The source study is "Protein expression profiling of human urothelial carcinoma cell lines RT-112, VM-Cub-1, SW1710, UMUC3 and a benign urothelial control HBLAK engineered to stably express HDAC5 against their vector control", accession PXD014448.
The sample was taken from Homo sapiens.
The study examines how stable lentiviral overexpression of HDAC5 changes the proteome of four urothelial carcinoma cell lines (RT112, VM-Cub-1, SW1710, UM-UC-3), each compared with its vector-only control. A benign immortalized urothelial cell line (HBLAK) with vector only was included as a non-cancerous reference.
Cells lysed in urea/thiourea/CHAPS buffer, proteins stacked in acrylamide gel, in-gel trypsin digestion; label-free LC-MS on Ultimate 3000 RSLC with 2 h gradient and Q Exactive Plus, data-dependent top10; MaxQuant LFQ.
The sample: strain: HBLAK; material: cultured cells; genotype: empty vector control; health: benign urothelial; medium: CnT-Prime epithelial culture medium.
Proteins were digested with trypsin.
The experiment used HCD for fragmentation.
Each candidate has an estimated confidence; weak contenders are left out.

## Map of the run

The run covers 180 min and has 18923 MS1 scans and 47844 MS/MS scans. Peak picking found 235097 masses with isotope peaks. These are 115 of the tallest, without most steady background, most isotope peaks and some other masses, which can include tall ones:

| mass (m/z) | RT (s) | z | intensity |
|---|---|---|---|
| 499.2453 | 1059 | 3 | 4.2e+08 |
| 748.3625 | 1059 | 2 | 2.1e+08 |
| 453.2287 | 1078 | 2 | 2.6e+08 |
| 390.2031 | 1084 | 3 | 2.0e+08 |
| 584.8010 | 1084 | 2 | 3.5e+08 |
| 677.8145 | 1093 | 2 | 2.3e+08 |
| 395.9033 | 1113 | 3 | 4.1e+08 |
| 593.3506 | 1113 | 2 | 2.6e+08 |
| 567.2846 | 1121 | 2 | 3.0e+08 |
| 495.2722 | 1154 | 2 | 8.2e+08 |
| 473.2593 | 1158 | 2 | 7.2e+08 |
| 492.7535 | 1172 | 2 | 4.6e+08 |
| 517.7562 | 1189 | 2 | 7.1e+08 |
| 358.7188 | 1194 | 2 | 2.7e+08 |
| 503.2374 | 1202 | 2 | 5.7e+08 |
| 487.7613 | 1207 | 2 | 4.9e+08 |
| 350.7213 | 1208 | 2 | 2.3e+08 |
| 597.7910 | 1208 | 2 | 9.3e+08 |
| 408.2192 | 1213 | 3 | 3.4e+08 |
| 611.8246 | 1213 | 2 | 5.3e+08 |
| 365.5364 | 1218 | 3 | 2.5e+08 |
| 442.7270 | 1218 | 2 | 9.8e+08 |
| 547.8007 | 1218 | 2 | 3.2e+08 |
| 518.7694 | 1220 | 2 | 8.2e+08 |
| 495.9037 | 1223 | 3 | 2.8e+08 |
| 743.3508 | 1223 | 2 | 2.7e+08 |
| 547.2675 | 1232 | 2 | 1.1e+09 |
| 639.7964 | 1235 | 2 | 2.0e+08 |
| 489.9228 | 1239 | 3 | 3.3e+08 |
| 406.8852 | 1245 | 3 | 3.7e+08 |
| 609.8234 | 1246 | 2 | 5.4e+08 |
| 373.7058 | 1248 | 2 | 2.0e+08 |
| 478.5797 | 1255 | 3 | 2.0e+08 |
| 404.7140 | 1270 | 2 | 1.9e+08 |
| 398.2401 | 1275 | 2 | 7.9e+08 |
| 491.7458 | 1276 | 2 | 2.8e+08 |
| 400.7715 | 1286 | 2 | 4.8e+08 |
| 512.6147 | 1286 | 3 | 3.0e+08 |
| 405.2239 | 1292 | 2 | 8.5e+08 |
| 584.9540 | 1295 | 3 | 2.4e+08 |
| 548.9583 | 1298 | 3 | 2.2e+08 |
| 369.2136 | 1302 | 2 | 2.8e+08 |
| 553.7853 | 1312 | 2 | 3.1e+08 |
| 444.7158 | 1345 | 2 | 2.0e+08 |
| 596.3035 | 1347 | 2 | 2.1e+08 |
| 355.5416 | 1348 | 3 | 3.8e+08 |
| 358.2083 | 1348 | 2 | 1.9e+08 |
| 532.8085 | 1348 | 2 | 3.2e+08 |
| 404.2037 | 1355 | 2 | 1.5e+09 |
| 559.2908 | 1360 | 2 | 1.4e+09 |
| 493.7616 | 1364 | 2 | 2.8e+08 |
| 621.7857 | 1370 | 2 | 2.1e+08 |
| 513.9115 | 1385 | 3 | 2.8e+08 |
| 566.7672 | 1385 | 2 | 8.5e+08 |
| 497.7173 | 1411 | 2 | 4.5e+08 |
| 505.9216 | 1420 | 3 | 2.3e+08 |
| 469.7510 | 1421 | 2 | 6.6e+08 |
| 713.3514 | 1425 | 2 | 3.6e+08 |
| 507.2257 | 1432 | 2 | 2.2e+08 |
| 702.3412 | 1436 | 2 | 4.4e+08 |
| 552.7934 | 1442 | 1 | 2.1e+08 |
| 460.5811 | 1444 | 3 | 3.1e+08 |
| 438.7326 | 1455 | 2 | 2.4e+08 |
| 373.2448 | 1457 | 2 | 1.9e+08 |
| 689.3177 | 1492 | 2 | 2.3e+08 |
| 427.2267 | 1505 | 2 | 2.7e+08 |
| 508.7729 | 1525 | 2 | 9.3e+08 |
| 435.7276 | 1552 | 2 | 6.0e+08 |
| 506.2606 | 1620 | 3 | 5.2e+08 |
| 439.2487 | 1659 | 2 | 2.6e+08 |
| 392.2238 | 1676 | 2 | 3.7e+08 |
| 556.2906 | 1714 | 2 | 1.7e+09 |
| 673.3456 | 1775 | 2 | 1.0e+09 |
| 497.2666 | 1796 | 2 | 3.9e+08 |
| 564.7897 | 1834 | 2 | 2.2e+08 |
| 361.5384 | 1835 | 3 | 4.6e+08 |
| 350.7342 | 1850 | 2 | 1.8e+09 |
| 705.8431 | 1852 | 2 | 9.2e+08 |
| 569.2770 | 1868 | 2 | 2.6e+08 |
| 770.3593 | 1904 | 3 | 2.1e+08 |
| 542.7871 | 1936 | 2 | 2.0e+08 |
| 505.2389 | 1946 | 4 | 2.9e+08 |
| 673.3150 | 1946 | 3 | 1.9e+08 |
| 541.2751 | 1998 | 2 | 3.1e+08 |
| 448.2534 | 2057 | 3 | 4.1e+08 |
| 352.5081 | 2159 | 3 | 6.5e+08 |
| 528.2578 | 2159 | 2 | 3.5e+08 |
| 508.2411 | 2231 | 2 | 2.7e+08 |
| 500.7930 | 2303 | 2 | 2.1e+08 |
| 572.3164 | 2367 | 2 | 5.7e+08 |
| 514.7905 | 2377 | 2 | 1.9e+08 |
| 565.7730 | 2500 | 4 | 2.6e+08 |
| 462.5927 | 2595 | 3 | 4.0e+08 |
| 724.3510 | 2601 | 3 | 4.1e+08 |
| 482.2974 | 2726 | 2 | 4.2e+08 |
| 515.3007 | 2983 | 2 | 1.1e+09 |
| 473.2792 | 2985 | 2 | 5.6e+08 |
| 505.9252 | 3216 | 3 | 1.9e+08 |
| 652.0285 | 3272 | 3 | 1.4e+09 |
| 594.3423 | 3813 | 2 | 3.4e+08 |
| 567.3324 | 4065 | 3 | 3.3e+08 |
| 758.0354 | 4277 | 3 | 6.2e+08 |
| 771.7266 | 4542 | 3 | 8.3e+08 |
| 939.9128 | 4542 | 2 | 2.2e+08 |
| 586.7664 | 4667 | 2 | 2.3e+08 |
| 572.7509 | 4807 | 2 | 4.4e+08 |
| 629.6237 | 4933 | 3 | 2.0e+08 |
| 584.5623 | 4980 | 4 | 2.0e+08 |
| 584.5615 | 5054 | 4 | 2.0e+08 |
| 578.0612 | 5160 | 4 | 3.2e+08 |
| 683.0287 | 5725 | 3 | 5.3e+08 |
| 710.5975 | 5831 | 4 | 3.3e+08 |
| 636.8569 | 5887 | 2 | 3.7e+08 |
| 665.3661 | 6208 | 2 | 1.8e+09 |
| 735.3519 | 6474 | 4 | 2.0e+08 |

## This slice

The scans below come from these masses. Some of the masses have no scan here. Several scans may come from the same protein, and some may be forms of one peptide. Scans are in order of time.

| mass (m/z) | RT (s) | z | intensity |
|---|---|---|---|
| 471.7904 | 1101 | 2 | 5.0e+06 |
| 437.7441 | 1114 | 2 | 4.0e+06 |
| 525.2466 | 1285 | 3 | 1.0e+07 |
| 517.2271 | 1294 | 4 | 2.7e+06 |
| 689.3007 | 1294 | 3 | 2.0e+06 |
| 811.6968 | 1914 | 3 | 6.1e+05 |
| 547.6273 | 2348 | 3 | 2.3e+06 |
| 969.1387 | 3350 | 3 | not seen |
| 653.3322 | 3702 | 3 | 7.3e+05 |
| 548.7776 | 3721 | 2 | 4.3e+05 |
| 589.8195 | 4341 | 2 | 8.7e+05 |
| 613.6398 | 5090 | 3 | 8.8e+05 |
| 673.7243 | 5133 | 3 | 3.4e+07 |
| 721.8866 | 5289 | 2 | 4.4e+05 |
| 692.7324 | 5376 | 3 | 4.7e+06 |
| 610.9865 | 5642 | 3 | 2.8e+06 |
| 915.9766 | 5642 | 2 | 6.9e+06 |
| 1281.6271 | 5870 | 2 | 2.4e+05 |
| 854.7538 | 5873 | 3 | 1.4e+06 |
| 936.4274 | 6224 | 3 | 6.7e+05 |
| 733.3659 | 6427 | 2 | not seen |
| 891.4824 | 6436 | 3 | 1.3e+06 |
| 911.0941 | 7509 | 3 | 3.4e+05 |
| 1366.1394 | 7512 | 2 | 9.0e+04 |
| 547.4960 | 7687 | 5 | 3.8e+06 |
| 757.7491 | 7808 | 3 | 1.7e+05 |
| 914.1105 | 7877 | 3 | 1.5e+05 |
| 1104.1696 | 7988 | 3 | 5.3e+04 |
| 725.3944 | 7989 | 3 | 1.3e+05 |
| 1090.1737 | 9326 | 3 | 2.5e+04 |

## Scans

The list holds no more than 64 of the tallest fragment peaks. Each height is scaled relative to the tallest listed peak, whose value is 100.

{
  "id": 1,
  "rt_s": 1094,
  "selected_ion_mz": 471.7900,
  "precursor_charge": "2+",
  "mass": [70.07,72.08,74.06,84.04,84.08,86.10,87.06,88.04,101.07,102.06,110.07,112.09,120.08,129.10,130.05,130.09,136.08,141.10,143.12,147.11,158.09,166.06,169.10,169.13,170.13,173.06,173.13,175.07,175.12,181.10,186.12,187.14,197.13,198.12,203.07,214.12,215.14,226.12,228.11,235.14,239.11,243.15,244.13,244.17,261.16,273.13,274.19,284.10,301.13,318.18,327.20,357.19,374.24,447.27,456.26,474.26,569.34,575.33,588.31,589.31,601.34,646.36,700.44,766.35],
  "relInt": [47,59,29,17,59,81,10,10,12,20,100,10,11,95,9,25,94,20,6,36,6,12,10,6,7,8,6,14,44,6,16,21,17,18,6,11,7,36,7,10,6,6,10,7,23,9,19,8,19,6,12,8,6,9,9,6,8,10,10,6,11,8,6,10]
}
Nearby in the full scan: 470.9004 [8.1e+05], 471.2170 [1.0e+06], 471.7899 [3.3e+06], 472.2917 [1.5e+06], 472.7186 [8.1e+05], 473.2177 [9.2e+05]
Fragment assignments: 147.11 [y1 +K] | 261.16 [y2 +N] | 374.24 [y3 +I] | 244.17 [y4 2+ +L] | 700.44 [y6 +NV] | 243.15 [b2 +[+57.0215]-GK] | 357.19 [b3 +N] | 456.26 [b4 +V] | 569.34 [b5 +L] | 129.10 [y1-H2O] | 130.09 [y1-NH3] | 244.13 [y2-NH3] | 226.12 [b2-NH3] | 87.06 [a1] | 327.20 [int. NVL] | 72.08 [Imm-V] | 84.08 [Imm-K-NH3] | 86.10 [Imm-L/I]
Best candidate: [+57.0215]-GKNVLINK [0.55] / GK[+57.0215]NVLINK [0.15]
The site of the modification is ambiguous.
Source protein: Calreticulin (CALR, P27797), if the peptide is right

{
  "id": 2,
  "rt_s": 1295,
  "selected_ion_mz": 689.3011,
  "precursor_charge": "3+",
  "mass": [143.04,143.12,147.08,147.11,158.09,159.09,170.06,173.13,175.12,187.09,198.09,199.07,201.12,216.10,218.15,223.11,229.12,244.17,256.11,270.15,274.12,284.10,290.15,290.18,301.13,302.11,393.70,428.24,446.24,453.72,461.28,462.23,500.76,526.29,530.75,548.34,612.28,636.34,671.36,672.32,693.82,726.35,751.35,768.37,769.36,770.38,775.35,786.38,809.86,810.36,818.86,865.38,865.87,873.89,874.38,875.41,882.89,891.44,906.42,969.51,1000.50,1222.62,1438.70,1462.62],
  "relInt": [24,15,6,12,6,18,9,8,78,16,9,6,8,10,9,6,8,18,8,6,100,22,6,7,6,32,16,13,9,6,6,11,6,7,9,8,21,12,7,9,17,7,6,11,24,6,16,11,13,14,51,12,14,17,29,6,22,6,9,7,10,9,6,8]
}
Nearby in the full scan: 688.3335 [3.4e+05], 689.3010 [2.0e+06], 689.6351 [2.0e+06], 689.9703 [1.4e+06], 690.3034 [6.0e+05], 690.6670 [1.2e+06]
Fragment assignments: 175.12 [y1 +R] | 290.15 [y2 +D] | 446.24 [y3 +R] | 786.38 [y6 +PQD] | 393.70 [y6 2+] | 462.23 [y7 2+ +H] | 530.75 [y8 2+ +H] | 612.28 [y9 2+ +Y] | 693.82 [y10 2+ +Y] | 775.35 [y11 2+ +Y] | 818.86 [y12 2+ +S] | 882.89 [y13 2+ +Q] | 302.11 [b2 +DW] | 158.09 [y1-NH3] | 428.24 [y3-H2O] | 768.37 [y6-H2O] | 769.36 [y6-NH3] | 906.42 [y7-NH3] | 453.72 [y7-NH3 2+] | 809.86 [y12-H2O 2+] | 810.36 [y12-NH3 2+] | 873.89 [y13-H2O 2+] | 874.38 [y13-NH3 2+] | 284.10 [b2-H2O] | 274.12 [a2] | 198.09 [int. QS-H2O] | 216.10 [int. QS] | 301.13 [int. YH] | 159.09 [Imm-W]
Best candidate: DWQSYYYHHPQDRDR [0.99]
Source protein: Heterogeneous nuclear ribonucleoprotein U-like protein 2 (HNRNPUL2, Q1KMD3)

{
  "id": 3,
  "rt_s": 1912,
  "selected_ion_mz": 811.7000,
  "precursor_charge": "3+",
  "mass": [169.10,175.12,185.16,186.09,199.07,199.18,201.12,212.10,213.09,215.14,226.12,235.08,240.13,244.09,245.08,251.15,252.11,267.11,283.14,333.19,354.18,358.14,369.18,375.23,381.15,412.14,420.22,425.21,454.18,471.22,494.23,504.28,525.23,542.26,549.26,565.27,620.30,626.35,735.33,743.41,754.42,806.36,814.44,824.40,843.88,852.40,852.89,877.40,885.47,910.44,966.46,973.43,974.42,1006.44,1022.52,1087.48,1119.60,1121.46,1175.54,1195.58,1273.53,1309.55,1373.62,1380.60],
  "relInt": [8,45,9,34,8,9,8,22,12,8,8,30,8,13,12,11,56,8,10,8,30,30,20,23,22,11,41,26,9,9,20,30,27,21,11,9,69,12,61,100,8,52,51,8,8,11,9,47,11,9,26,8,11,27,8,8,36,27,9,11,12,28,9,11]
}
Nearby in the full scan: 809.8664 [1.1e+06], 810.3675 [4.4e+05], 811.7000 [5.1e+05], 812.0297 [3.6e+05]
Fragment assignments: 175.12 [y1 +R] | 333.19 [y3 +GT] | 420.22 [y4 +S] | 549.26 [y5 +E] | 620.30 [y6 +A] | 735.33 [y7 +D] | 806.36 [y8 +A] | 877.40 [y9 +A] | 1006.44 [y10 +E] | 1121.46 [y11 +D] | 1309.55 [y13 +ST] | 186.09 [b2 +NA] | 358.14 [b4 +GD] | 471.22 [b5 +L] | 542.26 [b6 +A] | 824.40 [b10] | 966.46 [b12 +AA] | 973.43 [y22-NH3 2+] | 1087.48 [y24-NH3 2+] | 525.23 [b6-NH3] | 169.10 [int. AP] | 226.12 [int. PAG] | 240.13 [int. APA] | 244.09 [int. AGD] | 245.08 [int. DE] | 283.14 [int. PAGG] | 354.18 [int. PAGGA] | 425.21 [int. PAGGAA]
Best candidate: NAGDLAPAGGAASASTDEAADAESGTR [0.99]
Source protein: CDKN2A-interacting protein (CDKN2AIP, Q9NXV6)

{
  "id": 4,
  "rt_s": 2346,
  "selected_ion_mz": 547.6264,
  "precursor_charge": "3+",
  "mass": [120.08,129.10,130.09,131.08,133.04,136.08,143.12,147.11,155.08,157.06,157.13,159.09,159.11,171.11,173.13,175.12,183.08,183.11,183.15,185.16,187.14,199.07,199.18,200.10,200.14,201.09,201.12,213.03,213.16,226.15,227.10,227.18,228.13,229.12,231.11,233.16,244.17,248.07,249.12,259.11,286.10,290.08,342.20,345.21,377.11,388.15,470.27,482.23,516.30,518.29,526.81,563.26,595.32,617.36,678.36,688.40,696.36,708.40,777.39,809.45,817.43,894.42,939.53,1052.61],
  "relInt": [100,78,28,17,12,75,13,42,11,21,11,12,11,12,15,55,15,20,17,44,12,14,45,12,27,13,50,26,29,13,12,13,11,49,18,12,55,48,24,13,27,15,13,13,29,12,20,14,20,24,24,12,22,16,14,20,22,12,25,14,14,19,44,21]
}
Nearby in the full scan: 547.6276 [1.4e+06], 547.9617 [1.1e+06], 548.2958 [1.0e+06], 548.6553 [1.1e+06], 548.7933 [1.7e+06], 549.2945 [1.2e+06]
Fragment assignments: 147.11 [y1 +K] | 244.17 [y2 +P] | 345.21 [y3 +T] | 939.53 [y9] | 470.27 [y9 2+] | 1052.61 [y10 +I] | 526.81 [y10 2+] | 248.07 [b2 +SC[+57.0215]] | 377.11 [b3 +E] | 129.10 [y1-H2O] | 130.09 [y1-NH3] | 226.15 [y2-H2O] | 518.29 [y10-NH3 2+] | 688.40 [y13-H2O 2+] | 342.20 [int. EVI] | 133.04 [Imm-C(cam)]
Best candidate: SC[+57.0215]EVIIGSTHVLTPK [0.99]
Source protein: Syntaxin-binding protein 3 (STXBP3, O00186)

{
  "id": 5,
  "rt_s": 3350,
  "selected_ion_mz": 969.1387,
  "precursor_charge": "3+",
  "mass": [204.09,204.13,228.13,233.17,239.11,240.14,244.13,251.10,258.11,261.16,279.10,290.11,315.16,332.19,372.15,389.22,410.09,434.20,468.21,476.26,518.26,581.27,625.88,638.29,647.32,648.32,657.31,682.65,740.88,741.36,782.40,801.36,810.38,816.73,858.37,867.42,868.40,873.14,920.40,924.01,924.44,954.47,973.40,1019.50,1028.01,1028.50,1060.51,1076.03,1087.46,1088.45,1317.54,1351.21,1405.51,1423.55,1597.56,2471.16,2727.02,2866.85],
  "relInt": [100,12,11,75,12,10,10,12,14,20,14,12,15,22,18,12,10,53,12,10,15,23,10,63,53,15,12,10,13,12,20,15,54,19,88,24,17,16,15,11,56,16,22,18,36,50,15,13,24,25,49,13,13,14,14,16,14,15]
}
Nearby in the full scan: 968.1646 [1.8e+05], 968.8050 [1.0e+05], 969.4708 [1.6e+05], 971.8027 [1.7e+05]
Fragment assignments: no ion series assigned
Best candidate: no confident match

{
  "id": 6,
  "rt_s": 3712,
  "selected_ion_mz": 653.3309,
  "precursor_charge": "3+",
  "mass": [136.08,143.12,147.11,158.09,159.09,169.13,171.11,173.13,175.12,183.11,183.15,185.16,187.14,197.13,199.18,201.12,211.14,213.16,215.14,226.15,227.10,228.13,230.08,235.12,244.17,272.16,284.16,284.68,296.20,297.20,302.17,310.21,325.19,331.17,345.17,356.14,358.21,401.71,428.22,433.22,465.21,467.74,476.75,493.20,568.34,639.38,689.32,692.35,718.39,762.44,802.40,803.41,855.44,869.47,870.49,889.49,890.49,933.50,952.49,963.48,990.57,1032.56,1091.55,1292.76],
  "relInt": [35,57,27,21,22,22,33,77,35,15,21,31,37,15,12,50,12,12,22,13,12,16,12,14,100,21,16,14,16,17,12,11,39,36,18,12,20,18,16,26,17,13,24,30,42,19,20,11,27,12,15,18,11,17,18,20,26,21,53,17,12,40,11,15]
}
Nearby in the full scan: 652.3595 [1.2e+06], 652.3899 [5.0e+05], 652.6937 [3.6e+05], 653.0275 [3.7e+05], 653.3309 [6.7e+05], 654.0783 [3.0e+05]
Fragment assignments: no ion series assigned
Best candidate: none found

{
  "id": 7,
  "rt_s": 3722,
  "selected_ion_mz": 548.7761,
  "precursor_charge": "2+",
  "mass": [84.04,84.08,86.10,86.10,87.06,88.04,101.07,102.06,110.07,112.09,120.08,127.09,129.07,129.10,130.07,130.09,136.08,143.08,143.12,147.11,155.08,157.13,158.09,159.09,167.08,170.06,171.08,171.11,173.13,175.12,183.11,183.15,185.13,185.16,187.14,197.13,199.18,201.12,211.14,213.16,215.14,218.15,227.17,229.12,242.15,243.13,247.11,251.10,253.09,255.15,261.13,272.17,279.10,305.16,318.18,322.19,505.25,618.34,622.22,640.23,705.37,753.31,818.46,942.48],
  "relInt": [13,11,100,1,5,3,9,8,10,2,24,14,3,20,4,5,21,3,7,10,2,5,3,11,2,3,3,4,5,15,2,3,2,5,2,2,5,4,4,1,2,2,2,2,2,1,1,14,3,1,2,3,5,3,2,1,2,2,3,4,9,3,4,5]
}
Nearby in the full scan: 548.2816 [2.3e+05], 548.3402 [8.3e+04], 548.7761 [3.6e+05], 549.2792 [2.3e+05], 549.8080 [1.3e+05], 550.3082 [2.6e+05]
Fragment assignments: 175.12 [y1 +R] | 505.25 [y4 +C[+57.0215]GL] | 618.34 [y5 +I] | 705.37 [y6 +S] | 818.46 [y7 +I] | 279.10 [b2 +DY] | 158.09 [y1-NH3] | 88.04 [a1] | 251.10 [a2] | 143.12 [int. GL-CO] | 171.11 [int. GL] | 173.13 [int. IS-CO] | 183.11 [int. IS-H2O] | 201.12 [int. IS] | 86.10 [Imm-L/I] | 112.09 [Imm-R-NH3] | 136.08 [Imm-Y]
Best candidate: DYISIC[+57.0215]GLR [0.98]
Source protein: Phospholipase D2 (PLD2, O14939)

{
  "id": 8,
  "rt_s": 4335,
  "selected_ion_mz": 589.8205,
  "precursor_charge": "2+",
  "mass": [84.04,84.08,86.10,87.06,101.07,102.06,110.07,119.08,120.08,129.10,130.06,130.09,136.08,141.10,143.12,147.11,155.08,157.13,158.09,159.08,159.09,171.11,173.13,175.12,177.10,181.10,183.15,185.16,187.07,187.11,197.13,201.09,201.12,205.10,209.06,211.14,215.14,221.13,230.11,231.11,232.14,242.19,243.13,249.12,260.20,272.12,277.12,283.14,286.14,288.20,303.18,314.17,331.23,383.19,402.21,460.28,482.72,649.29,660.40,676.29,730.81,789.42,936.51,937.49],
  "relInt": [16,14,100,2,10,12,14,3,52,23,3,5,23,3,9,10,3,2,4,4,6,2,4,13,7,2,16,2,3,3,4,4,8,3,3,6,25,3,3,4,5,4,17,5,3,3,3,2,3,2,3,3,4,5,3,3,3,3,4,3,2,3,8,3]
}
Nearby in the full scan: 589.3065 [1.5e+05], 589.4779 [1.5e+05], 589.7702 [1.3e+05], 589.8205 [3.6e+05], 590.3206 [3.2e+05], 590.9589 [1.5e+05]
Fragment assignments: 147.11 [y1 +K] | 260.20 [y2 +L] | 331.23 [y3 +A] | 460.28 [y4 +E] | 660.40 [y6 +SL] | 936.51 [y8 +FE] | 243.13 [b2 +LE] | 129.10 [y1-H2O] | 130.09 [y1-NH3] | 242.19 [y2-H2O] | 215.14 [a2] | 173.13 [int. SL-CO] | 201.09 [int. EA] | 201.12 [int. SL] | 249.12 [int. EF-CO] | 277.12 [int. EF] | 314.17 [int. LEA] | 84.04 [Imm-E-H2O] | 84.08 [Imm-K-NH3] | 86.10 [Imm-L/I] | 102.06 [Imm-E] | 120.08 [Imm-F]
Best candidate: LEFESLEALK [0.99]
Source protein: Anoctamin-10 (ANO10, Q9NW15)

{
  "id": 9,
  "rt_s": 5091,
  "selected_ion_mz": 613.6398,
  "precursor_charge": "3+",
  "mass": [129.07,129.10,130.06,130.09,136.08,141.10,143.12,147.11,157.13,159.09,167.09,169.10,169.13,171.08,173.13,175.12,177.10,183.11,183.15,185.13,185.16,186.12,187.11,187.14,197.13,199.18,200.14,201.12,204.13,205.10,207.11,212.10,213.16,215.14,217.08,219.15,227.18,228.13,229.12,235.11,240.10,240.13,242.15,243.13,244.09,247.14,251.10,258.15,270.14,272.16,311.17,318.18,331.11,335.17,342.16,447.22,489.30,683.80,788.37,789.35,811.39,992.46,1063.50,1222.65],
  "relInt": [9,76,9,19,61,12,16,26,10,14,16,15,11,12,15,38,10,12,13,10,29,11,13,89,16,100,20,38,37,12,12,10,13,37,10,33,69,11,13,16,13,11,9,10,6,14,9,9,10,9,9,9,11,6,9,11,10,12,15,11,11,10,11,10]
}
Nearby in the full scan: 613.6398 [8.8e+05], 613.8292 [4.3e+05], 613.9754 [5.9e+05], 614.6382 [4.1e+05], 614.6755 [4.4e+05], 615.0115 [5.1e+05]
Fragment assignments: 147.11 [y1 +K] | 204.13 [y2 +G] | 447.22 [y5 +AGD] | 788.37 [y7 +H[+57.0215]F] | 992.46 [y9 +GF] | 1063.50 [y10 +A] | 683.80 [y13 2+ +STD] | 227.18 [b2 +LL] | 129.10 [y1-H2O] | 130.09 [y1-NH3] | 186.12 [y2-H2O] | 187.11 [y2-NH3] | 199.18 [a2] | 244.09 [int. DAG]
Best candidate: LLVFSTDAGFH[+57.0215]FAGDGK [0.75]
Source protein: Integrin beta-1 (ITGB1, P05556), if the peptide is right

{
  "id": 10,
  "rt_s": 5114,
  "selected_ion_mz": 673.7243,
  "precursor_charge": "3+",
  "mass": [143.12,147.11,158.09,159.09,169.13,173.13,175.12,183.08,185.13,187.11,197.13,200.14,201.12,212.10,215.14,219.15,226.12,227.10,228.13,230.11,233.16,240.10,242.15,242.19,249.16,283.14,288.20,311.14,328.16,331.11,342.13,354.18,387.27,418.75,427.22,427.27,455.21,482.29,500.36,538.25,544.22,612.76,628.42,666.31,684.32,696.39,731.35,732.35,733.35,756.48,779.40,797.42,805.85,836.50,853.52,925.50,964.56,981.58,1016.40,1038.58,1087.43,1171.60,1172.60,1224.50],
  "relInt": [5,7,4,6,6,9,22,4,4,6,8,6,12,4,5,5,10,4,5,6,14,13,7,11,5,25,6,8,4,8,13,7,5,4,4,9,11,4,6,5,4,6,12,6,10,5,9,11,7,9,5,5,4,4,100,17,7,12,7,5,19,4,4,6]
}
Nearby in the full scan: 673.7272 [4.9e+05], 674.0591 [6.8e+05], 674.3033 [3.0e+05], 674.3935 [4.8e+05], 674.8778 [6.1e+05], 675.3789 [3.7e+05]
Fragment assignments: 175.12 [y1 +R] | 288.20 [y2 +L] | 387.27 [y3 +V] | 500.36 [y4 +L] | 628.42 [y5 +Q] | 756.48 [y6 +Q] | 853.52 [y7 +P] | 427.27 [y7 2+] | 981.58 [y8 +Q] | 242.19 [b2 +LK] | 696.39 [b6] | 925.50 [b8 +TQ] | 1038.58 [b9 +I] | 158.09 [y1-NH3] | 836.50 [y7-NH3] | 418.75 [y7-NH3 2+] | 964.56 [y8-NH3] | 197.13 [int. IT-H2O] | 212.10 [int. TQ-H2O] | 215.14 [int. IT] | 226.12 [int. QP] | 227.10 [int. PE] | 230.11 [int. TQ] | 242.15 [int. QI] | 342.13 [int. PED] | 354.18 [int. QPQ] | 455.21 [int. PEDI] | 684.32 [int. PEDITQ]
Best candidate: LKPEDITQIQPQQLVLR [0.99]
Source protein: Integrin beta-1 (ITGB1, P05556)

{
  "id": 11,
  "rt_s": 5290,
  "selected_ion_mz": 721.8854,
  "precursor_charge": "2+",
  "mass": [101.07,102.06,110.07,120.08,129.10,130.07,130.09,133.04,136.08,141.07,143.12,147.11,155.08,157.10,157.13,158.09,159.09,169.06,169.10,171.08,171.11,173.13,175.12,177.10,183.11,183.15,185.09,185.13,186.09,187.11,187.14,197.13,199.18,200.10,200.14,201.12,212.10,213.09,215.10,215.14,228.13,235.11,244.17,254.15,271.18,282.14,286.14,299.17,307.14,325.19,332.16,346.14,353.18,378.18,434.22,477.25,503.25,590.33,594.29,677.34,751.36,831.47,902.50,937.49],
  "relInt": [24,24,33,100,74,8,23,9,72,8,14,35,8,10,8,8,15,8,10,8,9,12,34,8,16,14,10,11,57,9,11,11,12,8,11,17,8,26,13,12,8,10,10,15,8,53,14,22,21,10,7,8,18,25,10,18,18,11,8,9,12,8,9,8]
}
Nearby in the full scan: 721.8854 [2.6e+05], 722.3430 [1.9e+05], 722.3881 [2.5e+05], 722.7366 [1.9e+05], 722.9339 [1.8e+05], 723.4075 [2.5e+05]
Fragment assignments: 147.11 [y1 +K] | 307.14 [y2 +C[+57.0215]] | 378.18 [y3 +A] | 477.25 [y4 +V] | 590.33 [y5 +L] | 831.47 [y7 +QL] | 282.14 [b3 +[-17.0265]-QVA] | 353.18 [b4 +A] | 129.10 [y1-H2O] | 130.09 [y1-NH3] | 594.29 [b7-H2O] | 183.11 [a2] | 254.15 [a3] | 325.19 [a4] | 101.07 [Imm-Q] | 133.04 [Imm-C(cam)]
Best candidate: [-17.0265]-QVAASTAQLLVAC[+57.0215]K [0.99]
Source protein: Talin-1 (TLN1, Q9Y490) (or a close relative)

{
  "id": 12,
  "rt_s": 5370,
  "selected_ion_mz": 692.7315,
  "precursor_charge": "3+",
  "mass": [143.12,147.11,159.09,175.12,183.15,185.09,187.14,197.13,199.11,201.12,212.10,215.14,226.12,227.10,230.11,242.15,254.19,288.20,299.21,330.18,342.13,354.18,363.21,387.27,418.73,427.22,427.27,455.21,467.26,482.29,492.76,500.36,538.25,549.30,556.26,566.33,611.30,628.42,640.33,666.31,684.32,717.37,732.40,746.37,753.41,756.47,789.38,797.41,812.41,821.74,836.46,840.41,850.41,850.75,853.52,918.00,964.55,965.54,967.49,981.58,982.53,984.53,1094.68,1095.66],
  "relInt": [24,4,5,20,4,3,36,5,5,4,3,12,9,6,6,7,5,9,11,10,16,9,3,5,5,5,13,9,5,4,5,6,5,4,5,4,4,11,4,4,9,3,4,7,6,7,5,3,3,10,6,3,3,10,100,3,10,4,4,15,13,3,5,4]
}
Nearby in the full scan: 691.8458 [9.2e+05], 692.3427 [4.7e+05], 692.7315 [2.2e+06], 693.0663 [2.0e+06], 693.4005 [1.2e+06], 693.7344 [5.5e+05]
Against scan 10, the neutral mass is about 57.02 Da heavier. The peaks in common include that scan's y2, y3, y4, y5, y6, y7, y7 2+ and y8. Moved by the same mass: that scan's b2 to 299.21, b6 to 753.41, b8 to 982.53.
Fragment assignments: 175.12 [y1 +R] | 288.20 [y2 +L] | 387.27 [y3 +V] | 500.36 [y4 +L] | 628.42 [y5 +Q] | 756.47 [y6 +Q] | 853.52 [y7 +P] | 427.27 [y7 2+] | 981.58 [y8 +Q] | 1094.68 [y9 +I] | 299.21 [b2 +[+57.0215]-LK] | 640.33 [b5 +PED] | 753.41 [b6 +I] | 982.53 [b8 +TQ] | 964.55 [y8-NH3] | 418.73 [b7-H2O 2+] | 143.12 [a1] | 187.14 [int. IT-CO] | 197.13 [int. IT-H2O] | 199.11 [int. PE-CO] | 212.10 [int. TQ-H2O] | 215.14 [int. IT] | 226.12 [int. QP] | 227.10 [int. PE] | 230.11 [int. TQ] | 242.15 [int. QI] | 342.13 [int. PED] | 354.18 [int. QPQ] | 455.21 [int. PEDI] | 467.26 [int. QIQP] | 556.26 [int. PEDIT] | 566.33 [int. PQQLV] | 684.32 [int. PEDITQ]
Best candidate: [+57.0215]-LKPEDITQIQPQQLVLR [0.70] / LK[+57.0215]PEDITQIQPQQLVLR [0.05]
The site of the modification is ambiguous.
Source protein: Integrin beta-1 (ITGB1, P05556), if the peptide is right

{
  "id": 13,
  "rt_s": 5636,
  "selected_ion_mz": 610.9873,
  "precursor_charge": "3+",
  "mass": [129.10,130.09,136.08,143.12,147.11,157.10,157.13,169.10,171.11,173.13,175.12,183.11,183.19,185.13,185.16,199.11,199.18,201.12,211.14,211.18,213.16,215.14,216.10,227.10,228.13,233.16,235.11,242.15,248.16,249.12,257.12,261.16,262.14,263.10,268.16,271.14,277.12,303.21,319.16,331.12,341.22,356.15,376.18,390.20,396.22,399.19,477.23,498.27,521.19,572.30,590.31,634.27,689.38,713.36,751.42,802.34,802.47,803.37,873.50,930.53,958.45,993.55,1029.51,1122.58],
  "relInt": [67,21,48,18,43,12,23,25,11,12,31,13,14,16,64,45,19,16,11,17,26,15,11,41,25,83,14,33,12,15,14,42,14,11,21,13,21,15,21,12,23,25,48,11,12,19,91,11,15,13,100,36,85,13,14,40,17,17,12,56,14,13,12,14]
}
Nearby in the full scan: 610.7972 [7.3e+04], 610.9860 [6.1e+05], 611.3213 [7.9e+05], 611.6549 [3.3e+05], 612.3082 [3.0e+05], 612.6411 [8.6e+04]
Fragment assignments: 147.11 [y1 +K] | 262.14 [y2 +D] | 319.16 [y3 +G] | 477.23 [y5 +SA] | 590.31 [y6 +L] | 873.50 [y9 +GLL] | 261.16 [b2 +FL] | 390.20 [b3 +E] | 129.10 [y1-H2O] | 130.09 [y1-NH3] | 572.30 [y6-H2O] | 233.16 [a2] | 216.10 [int. SAG] | 331.12 [int. SAGD]
Best candidate: FLEPWLGDGLLLSAGDK [0.90]
Source protein: Cytochrome P450 4F2 (CYP4F2, P78329)

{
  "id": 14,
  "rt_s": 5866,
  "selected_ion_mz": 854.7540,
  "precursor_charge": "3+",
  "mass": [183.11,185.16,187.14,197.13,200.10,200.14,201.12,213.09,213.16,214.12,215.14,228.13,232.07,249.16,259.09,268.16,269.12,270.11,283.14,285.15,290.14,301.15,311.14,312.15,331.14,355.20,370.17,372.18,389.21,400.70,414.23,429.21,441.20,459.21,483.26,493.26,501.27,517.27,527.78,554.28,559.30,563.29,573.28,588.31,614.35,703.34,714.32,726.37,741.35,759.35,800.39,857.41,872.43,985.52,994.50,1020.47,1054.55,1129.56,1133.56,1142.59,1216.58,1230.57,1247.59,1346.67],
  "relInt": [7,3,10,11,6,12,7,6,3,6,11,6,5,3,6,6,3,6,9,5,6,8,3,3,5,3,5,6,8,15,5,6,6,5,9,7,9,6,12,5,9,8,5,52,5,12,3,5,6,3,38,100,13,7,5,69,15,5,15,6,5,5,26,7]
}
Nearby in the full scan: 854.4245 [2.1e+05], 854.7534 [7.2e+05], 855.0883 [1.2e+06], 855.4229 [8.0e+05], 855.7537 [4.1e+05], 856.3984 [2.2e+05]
Fragment assignments: 290.14 [y2 +DR] | 389.21 [y3 +V] | 517.27 [y4 +Q] | 588.31 [y5 +A] | 703.34 [y6 +D] | 800.39 [y7 +P] | 400.70 [y7 2+] | 857.41 [y8 +G] | 429.21 [y8 2+] | 1020.47 [y9 +Y] | 1133.56 [y10 +L] | 1247.59 [y11 +N] | 1346.67 [y12 +V] | 215.14 [b2 +IT] | 414.23 [b4 +AQ] | 501.27 [b5 +S] | 614.35 [b6 +I] | 872.43 [b8 +EE] | 985.52 [b9 +L] | 1216.58 [b11 +C[+57.0215]A] | 1230.57 [y11-NH3] | 197.13 [b2-H2O] | 268.16 [b3-H2O] | 483.26 [b5-H2O] | 726.37 [b7-NH3] | 187.14 [a2] | 183.11 [int. SI-H2O] | 200.10 [int. AQ] | 200.14 [int. NL-CO] | 201.12 [int. SI] | 213.09 [int. PD] | 214.12 [int. VN] | 228.13 [int. NL] | 232.07 [int. C[+57.0215]A] | 259.09 [int. EE] | 270.11 [int. GPD] | 285.15 [int. AVN] | 301.15 [int. TAQ] | 331.14 [int. C[+57.0215]AV] | 372.18 [int. IEE] | 459.21 [int. SIEE]
Best candidate: ITAQSIEELC[+57.0215]AVNLYGPDAQVDR [0.99]
Source protein: DNA-dependent protein kinase catalytic subunit (PRKDC, P78527)

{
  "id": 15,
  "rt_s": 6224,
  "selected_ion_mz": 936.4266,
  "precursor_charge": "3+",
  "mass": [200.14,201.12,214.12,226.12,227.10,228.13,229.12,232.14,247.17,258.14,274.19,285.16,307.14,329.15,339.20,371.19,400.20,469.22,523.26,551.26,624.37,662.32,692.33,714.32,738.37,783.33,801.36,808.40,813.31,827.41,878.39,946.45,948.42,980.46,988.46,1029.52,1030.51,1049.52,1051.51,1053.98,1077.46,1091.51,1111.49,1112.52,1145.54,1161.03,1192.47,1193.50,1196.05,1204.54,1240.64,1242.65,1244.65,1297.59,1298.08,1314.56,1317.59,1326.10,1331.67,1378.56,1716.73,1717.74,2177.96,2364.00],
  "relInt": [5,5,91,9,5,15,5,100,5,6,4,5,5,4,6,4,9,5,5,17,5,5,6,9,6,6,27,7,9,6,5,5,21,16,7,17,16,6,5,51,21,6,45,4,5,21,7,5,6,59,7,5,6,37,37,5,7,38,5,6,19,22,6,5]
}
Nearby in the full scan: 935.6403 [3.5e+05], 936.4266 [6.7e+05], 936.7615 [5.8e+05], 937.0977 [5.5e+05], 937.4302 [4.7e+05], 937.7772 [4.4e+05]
Fragment assignments: 232.14 [y2 +GR] | 551.26 [y5 +GFD] | 714.32 [y6 +Y] | 801.36 [y7 +S] | 948.42 [y8 +F] | 1077.46 [y9 +E] | 1192.47 [y10 +D] | 1378.56 [y12 +GE] | 1716.73 [y15 +PQL] | 980.46 [y17 2+ +SR] | 1053.98 [y18 2+ +F] | 1111.49 [y19 2+ +D] | 1161.03 [y20 2+ +V] | 1204.54 [y21 2+ +S] | 1297.59 [y22 2+ +W] | 1326.10 [y23 2+ +G] | 214.12 [b2 +[+57.0215]-VG] | 400.20 [b3 +W] | 1091.51 [b9] | 808.40 [b14 2+] | 329.15 [y3-H2O] | 783.33 [y7-H2O] | 1196.05 [y21-NH3 2+] | 1317.59 [y23-NH3 2+] | 469.22 [b4-H2O] | 226.12 [int. PQ] | 339.20 [int. PQL] | 1717.74 [y15 isotope]
Best candidate: [+57.0215]-VGWSVDFSRPQLGEDEFSYGFDGR [0.85]
Source protein: Heterogeneous nuclear ribonucleoprotein U-like protein 2 (HNRNPUL2, Q1KMD3)

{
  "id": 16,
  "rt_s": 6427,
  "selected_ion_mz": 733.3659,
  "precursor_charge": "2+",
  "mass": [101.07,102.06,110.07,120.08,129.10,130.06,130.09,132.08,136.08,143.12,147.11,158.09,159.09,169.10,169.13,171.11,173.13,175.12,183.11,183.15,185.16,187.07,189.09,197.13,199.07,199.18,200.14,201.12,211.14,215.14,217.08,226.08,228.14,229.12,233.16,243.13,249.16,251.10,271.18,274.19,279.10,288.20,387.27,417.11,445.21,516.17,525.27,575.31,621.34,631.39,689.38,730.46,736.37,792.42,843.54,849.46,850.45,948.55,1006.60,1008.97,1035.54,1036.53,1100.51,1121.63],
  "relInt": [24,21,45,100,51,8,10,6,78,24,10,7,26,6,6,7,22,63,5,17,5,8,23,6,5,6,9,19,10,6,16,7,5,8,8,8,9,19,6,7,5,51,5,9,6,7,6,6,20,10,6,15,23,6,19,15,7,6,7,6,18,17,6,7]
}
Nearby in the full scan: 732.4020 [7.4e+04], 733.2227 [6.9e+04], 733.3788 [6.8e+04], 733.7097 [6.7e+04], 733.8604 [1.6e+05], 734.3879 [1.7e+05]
Fragment assignments: 175.12 [y1 +R] | 288.20 [y2 +L] | 621.34 [y4 +FW] | 736.37 [y5 +D] | 849.46 [y6 +L] | 1035.54 [y7 +W] | 189.09 [b2 +TS] | 158.09 [y1-NH3] | 271.18 [y2-NH3] | 101.07 [Imm-Q] | 120.08 [Imm-F] | 159.09 [Imm-W]
Best candidate: TSNQWLDFWLR [0.99]
Source protein: DNA polymerase subunit gamma-2 (POLG2, Q9UHN1)

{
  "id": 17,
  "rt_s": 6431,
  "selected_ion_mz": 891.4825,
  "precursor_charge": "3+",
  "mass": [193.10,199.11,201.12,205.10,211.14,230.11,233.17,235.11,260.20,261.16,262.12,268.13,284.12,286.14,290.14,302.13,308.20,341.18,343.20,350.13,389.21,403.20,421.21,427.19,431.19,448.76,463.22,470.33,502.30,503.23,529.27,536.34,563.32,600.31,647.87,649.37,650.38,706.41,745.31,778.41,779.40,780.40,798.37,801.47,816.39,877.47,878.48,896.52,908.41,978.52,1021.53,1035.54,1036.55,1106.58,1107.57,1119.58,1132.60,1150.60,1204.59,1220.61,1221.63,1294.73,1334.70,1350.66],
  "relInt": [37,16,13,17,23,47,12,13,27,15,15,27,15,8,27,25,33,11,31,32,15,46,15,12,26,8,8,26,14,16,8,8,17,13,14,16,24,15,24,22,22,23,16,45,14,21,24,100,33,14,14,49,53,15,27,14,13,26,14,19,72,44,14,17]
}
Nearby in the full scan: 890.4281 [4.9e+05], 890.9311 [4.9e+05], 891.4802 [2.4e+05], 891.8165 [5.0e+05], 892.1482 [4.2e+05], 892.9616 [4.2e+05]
Fragment assignments: 260.20 [y2 +LK] | 470.33 [y4 +PI] | 896.52 [y8] | 448.76 [y8 2+] | 1294.73 [y12] | 647.87 [y12 2+] | 801.47 [y15 2+ +PPL] | 230.11 [b2 +TQ] | 343.20 [b3 +L] | 529.27 [b4 +W] | 600.31 [b5 +A] | 816.39 [b7 +SE] | 798.37 [b7-H2O] | 268.13 [int. PTS-H2O] | 284.12 [int. EPG] | 286.14 [int. PTS] | 308.20 [int. PPL] | 427.19 [int. PSQN] | 563.32 [int. PGTPPL]
Best candidate: TQLWASEPGTPPLPTSLPSQNPILK [0.90]
Source protein: Serrate RNA effector molecule homolog (SRRT, Q9BXP5)

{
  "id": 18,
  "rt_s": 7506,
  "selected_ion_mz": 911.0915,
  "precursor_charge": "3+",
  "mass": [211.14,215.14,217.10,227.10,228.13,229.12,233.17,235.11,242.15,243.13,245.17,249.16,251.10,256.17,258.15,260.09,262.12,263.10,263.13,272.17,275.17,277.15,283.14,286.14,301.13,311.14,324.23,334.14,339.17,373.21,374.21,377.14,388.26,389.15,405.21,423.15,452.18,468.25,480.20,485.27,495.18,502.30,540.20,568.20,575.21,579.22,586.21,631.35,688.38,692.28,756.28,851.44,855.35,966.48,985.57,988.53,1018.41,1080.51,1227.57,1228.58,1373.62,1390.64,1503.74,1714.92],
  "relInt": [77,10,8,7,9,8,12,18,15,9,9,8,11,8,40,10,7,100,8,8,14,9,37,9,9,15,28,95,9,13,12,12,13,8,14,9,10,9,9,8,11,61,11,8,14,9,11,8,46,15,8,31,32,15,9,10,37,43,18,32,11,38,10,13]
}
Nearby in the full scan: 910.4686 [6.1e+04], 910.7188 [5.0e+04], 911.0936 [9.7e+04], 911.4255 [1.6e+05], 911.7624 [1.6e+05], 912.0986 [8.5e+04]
Fragment assignments: 275.17 [y2 +QK] | 388.26 [y3 +L] | 502.30 [y4 +N] | 688.38 [y5 +W] | 851.44 [y6 +Y] | 966.48 [y7 +D] | 1080.51 [y8 +N] | 1227.57 [y9 +F] | 1390.64 [y10 +Y] | 1503.74 [y11 +I] | 263.10 [b2 +FD] | 334.14 [b3 +A] | 692.28 [b7] | 855.35 [b8 +Y] | 1018.41 [b9 +Y] | 258.15 [y2-NH3] | 485.27 [y4-NH3] | 1373.62 [y10-NH3] | 235.11 [a2] | 211.14 [int. PI] | 228.13 [int. NL] | 242.15 [int. LQ] | 249.16 [int. IY-CO] | 260.09 [int. SGD] | 277.15 [int. IY] | 283.14 [int. YF-CO] | 286.14 [int. DAV] | 301.13 [int. WN] | 311.14 [int. YF] | 324.23 [int. PII] | 374.21 [int. YPI] | 377.14 [int. FND] | 423.15 [int. SGDY] | 579.22 [int. NDYW]
Best candidate: FDAVSGDYYPIIYFNDYWNLQK [0.99]
Source protein: Putative lipid scramblase CLPTM1 (CLPTM1, O96005)

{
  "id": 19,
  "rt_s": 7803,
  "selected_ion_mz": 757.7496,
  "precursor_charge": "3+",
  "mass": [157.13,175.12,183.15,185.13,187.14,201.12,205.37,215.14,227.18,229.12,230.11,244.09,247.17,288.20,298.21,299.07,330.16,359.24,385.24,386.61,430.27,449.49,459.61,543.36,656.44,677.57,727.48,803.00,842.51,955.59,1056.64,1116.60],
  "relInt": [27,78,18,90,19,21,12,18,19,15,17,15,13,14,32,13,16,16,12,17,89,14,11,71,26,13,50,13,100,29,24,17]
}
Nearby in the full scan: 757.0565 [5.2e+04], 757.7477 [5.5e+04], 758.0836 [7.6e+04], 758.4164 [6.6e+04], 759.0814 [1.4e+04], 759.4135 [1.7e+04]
Fragment assignments: 175.12 [y1 +R] | 288.20 [y2 +L] | 359.24 [y3 +A] | 430.27 [y4 +A] | 543.36 [y5 +L] | 656.44 [y6 +L] | 727.48 [y7 +A] | 842.51 [y8 +D] | 955.59 [y9 +L] | 1056.64 [y10 +T] | 185.13 [b2 +AL] | 298.21 [b3 +L] | 157.13 [a2] | 187.14 [int. TL-CO] | 201.12 [int. LD-CO] | 215.14 [int. TL] | 227.18 [int. LL] | 229.12 [int. LD] | 230.11 [int. TQ] | 244.09 [int. QD] | 385.24 [int. LLAS]
Best candidate: ALLASWATQDSATLDALLAALR [0.99]
Source protein: Tumor necrosis factor receptor superfamily member 16 (NGFR, P08138)

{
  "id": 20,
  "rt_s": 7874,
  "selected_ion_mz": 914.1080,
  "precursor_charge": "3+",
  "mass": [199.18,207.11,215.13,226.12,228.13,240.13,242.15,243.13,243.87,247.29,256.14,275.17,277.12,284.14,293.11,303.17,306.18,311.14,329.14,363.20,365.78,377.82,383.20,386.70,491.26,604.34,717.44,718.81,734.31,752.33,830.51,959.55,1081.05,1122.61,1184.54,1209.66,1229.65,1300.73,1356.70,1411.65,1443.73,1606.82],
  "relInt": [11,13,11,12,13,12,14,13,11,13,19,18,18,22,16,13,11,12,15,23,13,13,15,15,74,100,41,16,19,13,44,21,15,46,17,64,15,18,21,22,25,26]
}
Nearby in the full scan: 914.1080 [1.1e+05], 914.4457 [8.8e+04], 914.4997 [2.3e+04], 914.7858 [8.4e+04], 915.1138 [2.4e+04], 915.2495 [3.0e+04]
Fragment assignments: 363.20 [y3 +STR] | 491.26 [y4 +Q] | 604.34 [y5 +L] | 717.44 [y6 +I] | 830.51 [y7 +L] | 959.55 [y8 +E] | 1122.61 [y9 +Y] | 1209.66 [y10 +S] | 1356.70 [y11 +F] | 1443.73 [y12 +S] | 1606.82 [y13 +Y] | 329.14 [b3 +QAE] | 752.33 [b6 +FFE] | 311.14 [b3-H2O] | 734.31 [b6-H2O] | 242.15 [int. LQ] | 243.13 [int. EL] | 256.14 [int. PW-CO] | 277.12 [int. EF] | 284.14 [int. PW] | 293.11 [int. YE]
Best candidate: QAEFFEPWVYSFSYELILQSTR [0.90]
Source protein: DNA-dependent protein kinase catalytic subunit (PRKDC, P78527)

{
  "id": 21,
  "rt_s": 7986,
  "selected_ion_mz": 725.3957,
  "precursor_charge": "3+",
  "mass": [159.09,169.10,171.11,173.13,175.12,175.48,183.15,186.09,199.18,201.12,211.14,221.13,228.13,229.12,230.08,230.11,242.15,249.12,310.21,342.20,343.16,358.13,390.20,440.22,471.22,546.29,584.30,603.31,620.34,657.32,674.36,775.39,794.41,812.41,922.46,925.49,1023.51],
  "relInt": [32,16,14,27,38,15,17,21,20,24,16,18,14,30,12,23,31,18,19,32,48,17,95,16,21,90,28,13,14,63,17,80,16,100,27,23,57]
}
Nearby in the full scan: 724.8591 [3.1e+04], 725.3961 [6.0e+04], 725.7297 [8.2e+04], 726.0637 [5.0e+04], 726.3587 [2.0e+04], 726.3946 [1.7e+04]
Fragment assignments: 390.20 [y3 +NEK] | 546.29 [y5 +GV] | 775.39 [y7 +TQ] | 922.46 [y8 +F] | 1023.51 [y9 +T] | 242.15 [b2 +IQ] | 471.22 [b4 +ND] | 584.30 [b5 +I] | 812.41 [b7 +ID] | 925.49 [b8 +I] | 657.32 [y6-NH3] | 794.41 [b7-H2O] | 186.09 [int. QG] | 201.12 [int. DI-CO] | 221.13 [int. TF-CO] | 229.12 [int. DI] | 230.08 [int. ND] | 230.11 [int. TQ] | 249.12 [int. TF] | 342.20 [int. DII] | 343.16 [int. NDI] | 358.13 [int. QND]
Best candidate: IQNDIIDILLTFTQGVNEK [0.99]
Source protein: Protein virilizer homolog (VIRMA, Q69YN4)

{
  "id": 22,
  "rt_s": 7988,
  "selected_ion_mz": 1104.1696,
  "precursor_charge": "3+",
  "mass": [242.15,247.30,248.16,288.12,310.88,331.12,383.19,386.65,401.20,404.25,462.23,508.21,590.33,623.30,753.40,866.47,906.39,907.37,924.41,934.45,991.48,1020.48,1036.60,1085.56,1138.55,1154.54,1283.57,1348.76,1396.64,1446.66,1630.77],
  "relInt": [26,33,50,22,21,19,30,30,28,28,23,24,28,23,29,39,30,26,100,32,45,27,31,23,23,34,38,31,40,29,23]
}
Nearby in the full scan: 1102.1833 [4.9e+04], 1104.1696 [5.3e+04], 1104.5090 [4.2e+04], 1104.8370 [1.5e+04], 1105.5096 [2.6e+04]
Fragment assignments: 248.16 [y2 +TK] | 404.25 [y4 +GV] | 590.33 [y5 +W] | 991.48 [y9] | 1138.55 [y10 +F] | 1396.64 [y12 +EE] | 288.12 [b3 +[+42.0106]-SGT] | 401.20 [b4 +I] | 924.41 [b8] | 1446.66 [y25-H2O 2+] | 383.19 [b4-H2O] | 906.39 [b8-H2O] | 907.37 [b8-NH3] | 331.12 [int. TND]
Best candidate: [+42.0106]-SGTIFDNFLITNDEAYAEEFGNETWGVTK [0.25]
Source protein: Calreticulin (CALR, P27797), if the peptide is right

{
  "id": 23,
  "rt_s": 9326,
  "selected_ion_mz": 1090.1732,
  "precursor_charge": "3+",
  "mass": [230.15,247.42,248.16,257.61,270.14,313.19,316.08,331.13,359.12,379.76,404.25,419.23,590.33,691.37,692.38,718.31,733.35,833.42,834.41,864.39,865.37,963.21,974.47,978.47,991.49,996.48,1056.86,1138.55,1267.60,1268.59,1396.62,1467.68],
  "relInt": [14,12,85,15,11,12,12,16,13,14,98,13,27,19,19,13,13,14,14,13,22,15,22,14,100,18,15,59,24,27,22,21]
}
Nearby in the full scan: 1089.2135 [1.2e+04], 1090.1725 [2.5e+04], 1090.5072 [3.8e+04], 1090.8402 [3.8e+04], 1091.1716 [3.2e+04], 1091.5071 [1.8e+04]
Fragment assignments: 248.16 [y2 +TK] | 404.25 [y4 +GV] | 590.33 [y5 +W] | 691.37 [y6 +T] | 991.49 [y9 +GNE] | 1138.55 [y10 +F] | 1267.60 [y11 +E] | 1467.68 [y13 +AE] | 230.15 [y2-H2O] | 974.47 [y9-NH3] | 718.31 [b7-NH3] | 864.39 [b8-H2O] | 865.37 [b8-NH3] | 978.47 [b9-NH3] | 359.12 [int. NDE]
Best candidate: SGTIFDNFLITNDEAYAEEFGNETWGVTK [0.90]
Source protein: Calreticulin (CALR, P27797)

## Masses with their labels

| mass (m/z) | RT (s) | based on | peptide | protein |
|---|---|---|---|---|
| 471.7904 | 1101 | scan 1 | [+57.0215]-GKNVLINK (uncertain) | CALR, if the peptide is right |
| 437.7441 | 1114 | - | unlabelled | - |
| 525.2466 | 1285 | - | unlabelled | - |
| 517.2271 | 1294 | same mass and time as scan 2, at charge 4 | DWQSYYYHHPQDRDR | HNRNPUL2 |
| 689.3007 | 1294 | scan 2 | DWQSYYYHHPQDRDR | HNRNPUL2 |
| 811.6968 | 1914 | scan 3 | NAGDLAPAGGAASASTDEAADAESGTR | CDKN2AIP |
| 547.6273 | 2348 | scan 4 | SC[+57.0215]EVIIGSTHVLTPK | STXBP3 |
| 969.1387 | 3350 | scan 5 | unlabelled | - |
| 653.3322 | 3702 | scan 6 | unlabelled | - |
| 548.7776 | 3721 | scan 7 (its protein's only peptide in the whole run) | DYISIC[+57.0215]GLR | PLD2 (rests on one peptide) |
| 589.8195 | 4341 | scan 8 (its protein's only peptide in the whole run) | LEFESLEALK | ANO10 (rests on one peptide) |
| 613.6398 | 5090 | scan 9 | LLVFSTDAGFH[+57.0215]FAGDGK (uncertain) | ITGB1, if the peptide is right |
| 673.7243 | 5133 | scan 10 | LKPEDITQIQPQQLVLR | ITGB1 |
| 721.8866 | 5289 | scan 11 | [-17.0265]-QVAASTAQLLVAC[+57.0215]K | TLN1 (or a close relative) |
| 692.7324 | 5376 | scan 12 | [+57.0215]-LKPEDITQIQPQQLVLR (uncertain) | ITGB1, if the peptide is right |
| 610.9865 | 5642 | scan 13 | FLEPWLGDGLLLSAGDK | CYP4F2 |
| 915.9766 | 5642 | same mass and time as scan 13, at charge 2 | FLEPWLGDGLLLSAGDK | CYP4F2 |
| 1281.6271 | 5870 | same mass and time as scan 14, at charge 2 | ITAQSIEELC[+57.0215]AVNLYGPDAQVDR | PRKDC |
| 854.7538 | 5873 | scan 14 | ITAQSIEELC[+57.0215]AVNLYGPDAQVDR | PRKDC |
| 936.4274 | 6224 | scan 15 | [+57.0215]-VGWSVDFSRPQLGEDEFSYGFDGR | HNRNPUL2 |
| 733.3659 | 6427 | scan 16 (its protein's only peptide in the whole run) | TSNQWLDFWLR | POLG2 (rests on one peptide) |
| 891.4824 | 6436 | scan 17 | TQLWASEPGTPPLPTSLPSQNPILK | SRRT |
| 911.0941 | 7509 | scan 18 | FDAVSGDYYPIIYFNDYWNLQK | CLPTM1 |
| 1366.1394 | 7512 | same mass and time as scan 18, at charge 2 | FDAVSGDYYPIIYFNDYWNLQK | CLPTM1 |
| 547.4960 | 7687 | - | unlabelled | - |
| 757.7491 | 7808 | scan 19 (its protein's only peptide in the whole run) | ALLASWATQDSATLDALLAALR | NGFR (rests on one peptide) |
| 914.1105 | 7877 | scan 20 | QAEFFEPWVYSFSYELILQSTR | PRKDC |
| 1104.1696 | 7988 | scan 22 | [+42.0106]-SGTIFDNFLITNDEAYAEEFGNETWGVTK (only a guess) | CALR, if the peptide is right |
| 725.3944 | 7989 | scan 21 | IQNDIIDILLTFTQGVNEK | VIRMA |
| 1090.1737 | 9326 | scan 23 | SGTIFDNFLITNDEAYAEEFGNETWGVTK | CALR |

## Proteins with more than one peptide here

- Scans 2 and 15: 2 peptides of Heterogeneous nuclear ribonucleoprotein U-like protein 2 (HNRNPUL2, Q1KMD3). These scans cover residues 316-339 and 721-735 of its 747 residues.
- Scans 14 and 20: 2 peptides of DNA-dependent protein kinase catalytic subunit (PRKDC, P78527). These scans cover residues 638-659 and 1423-1445 of its 4128 residues.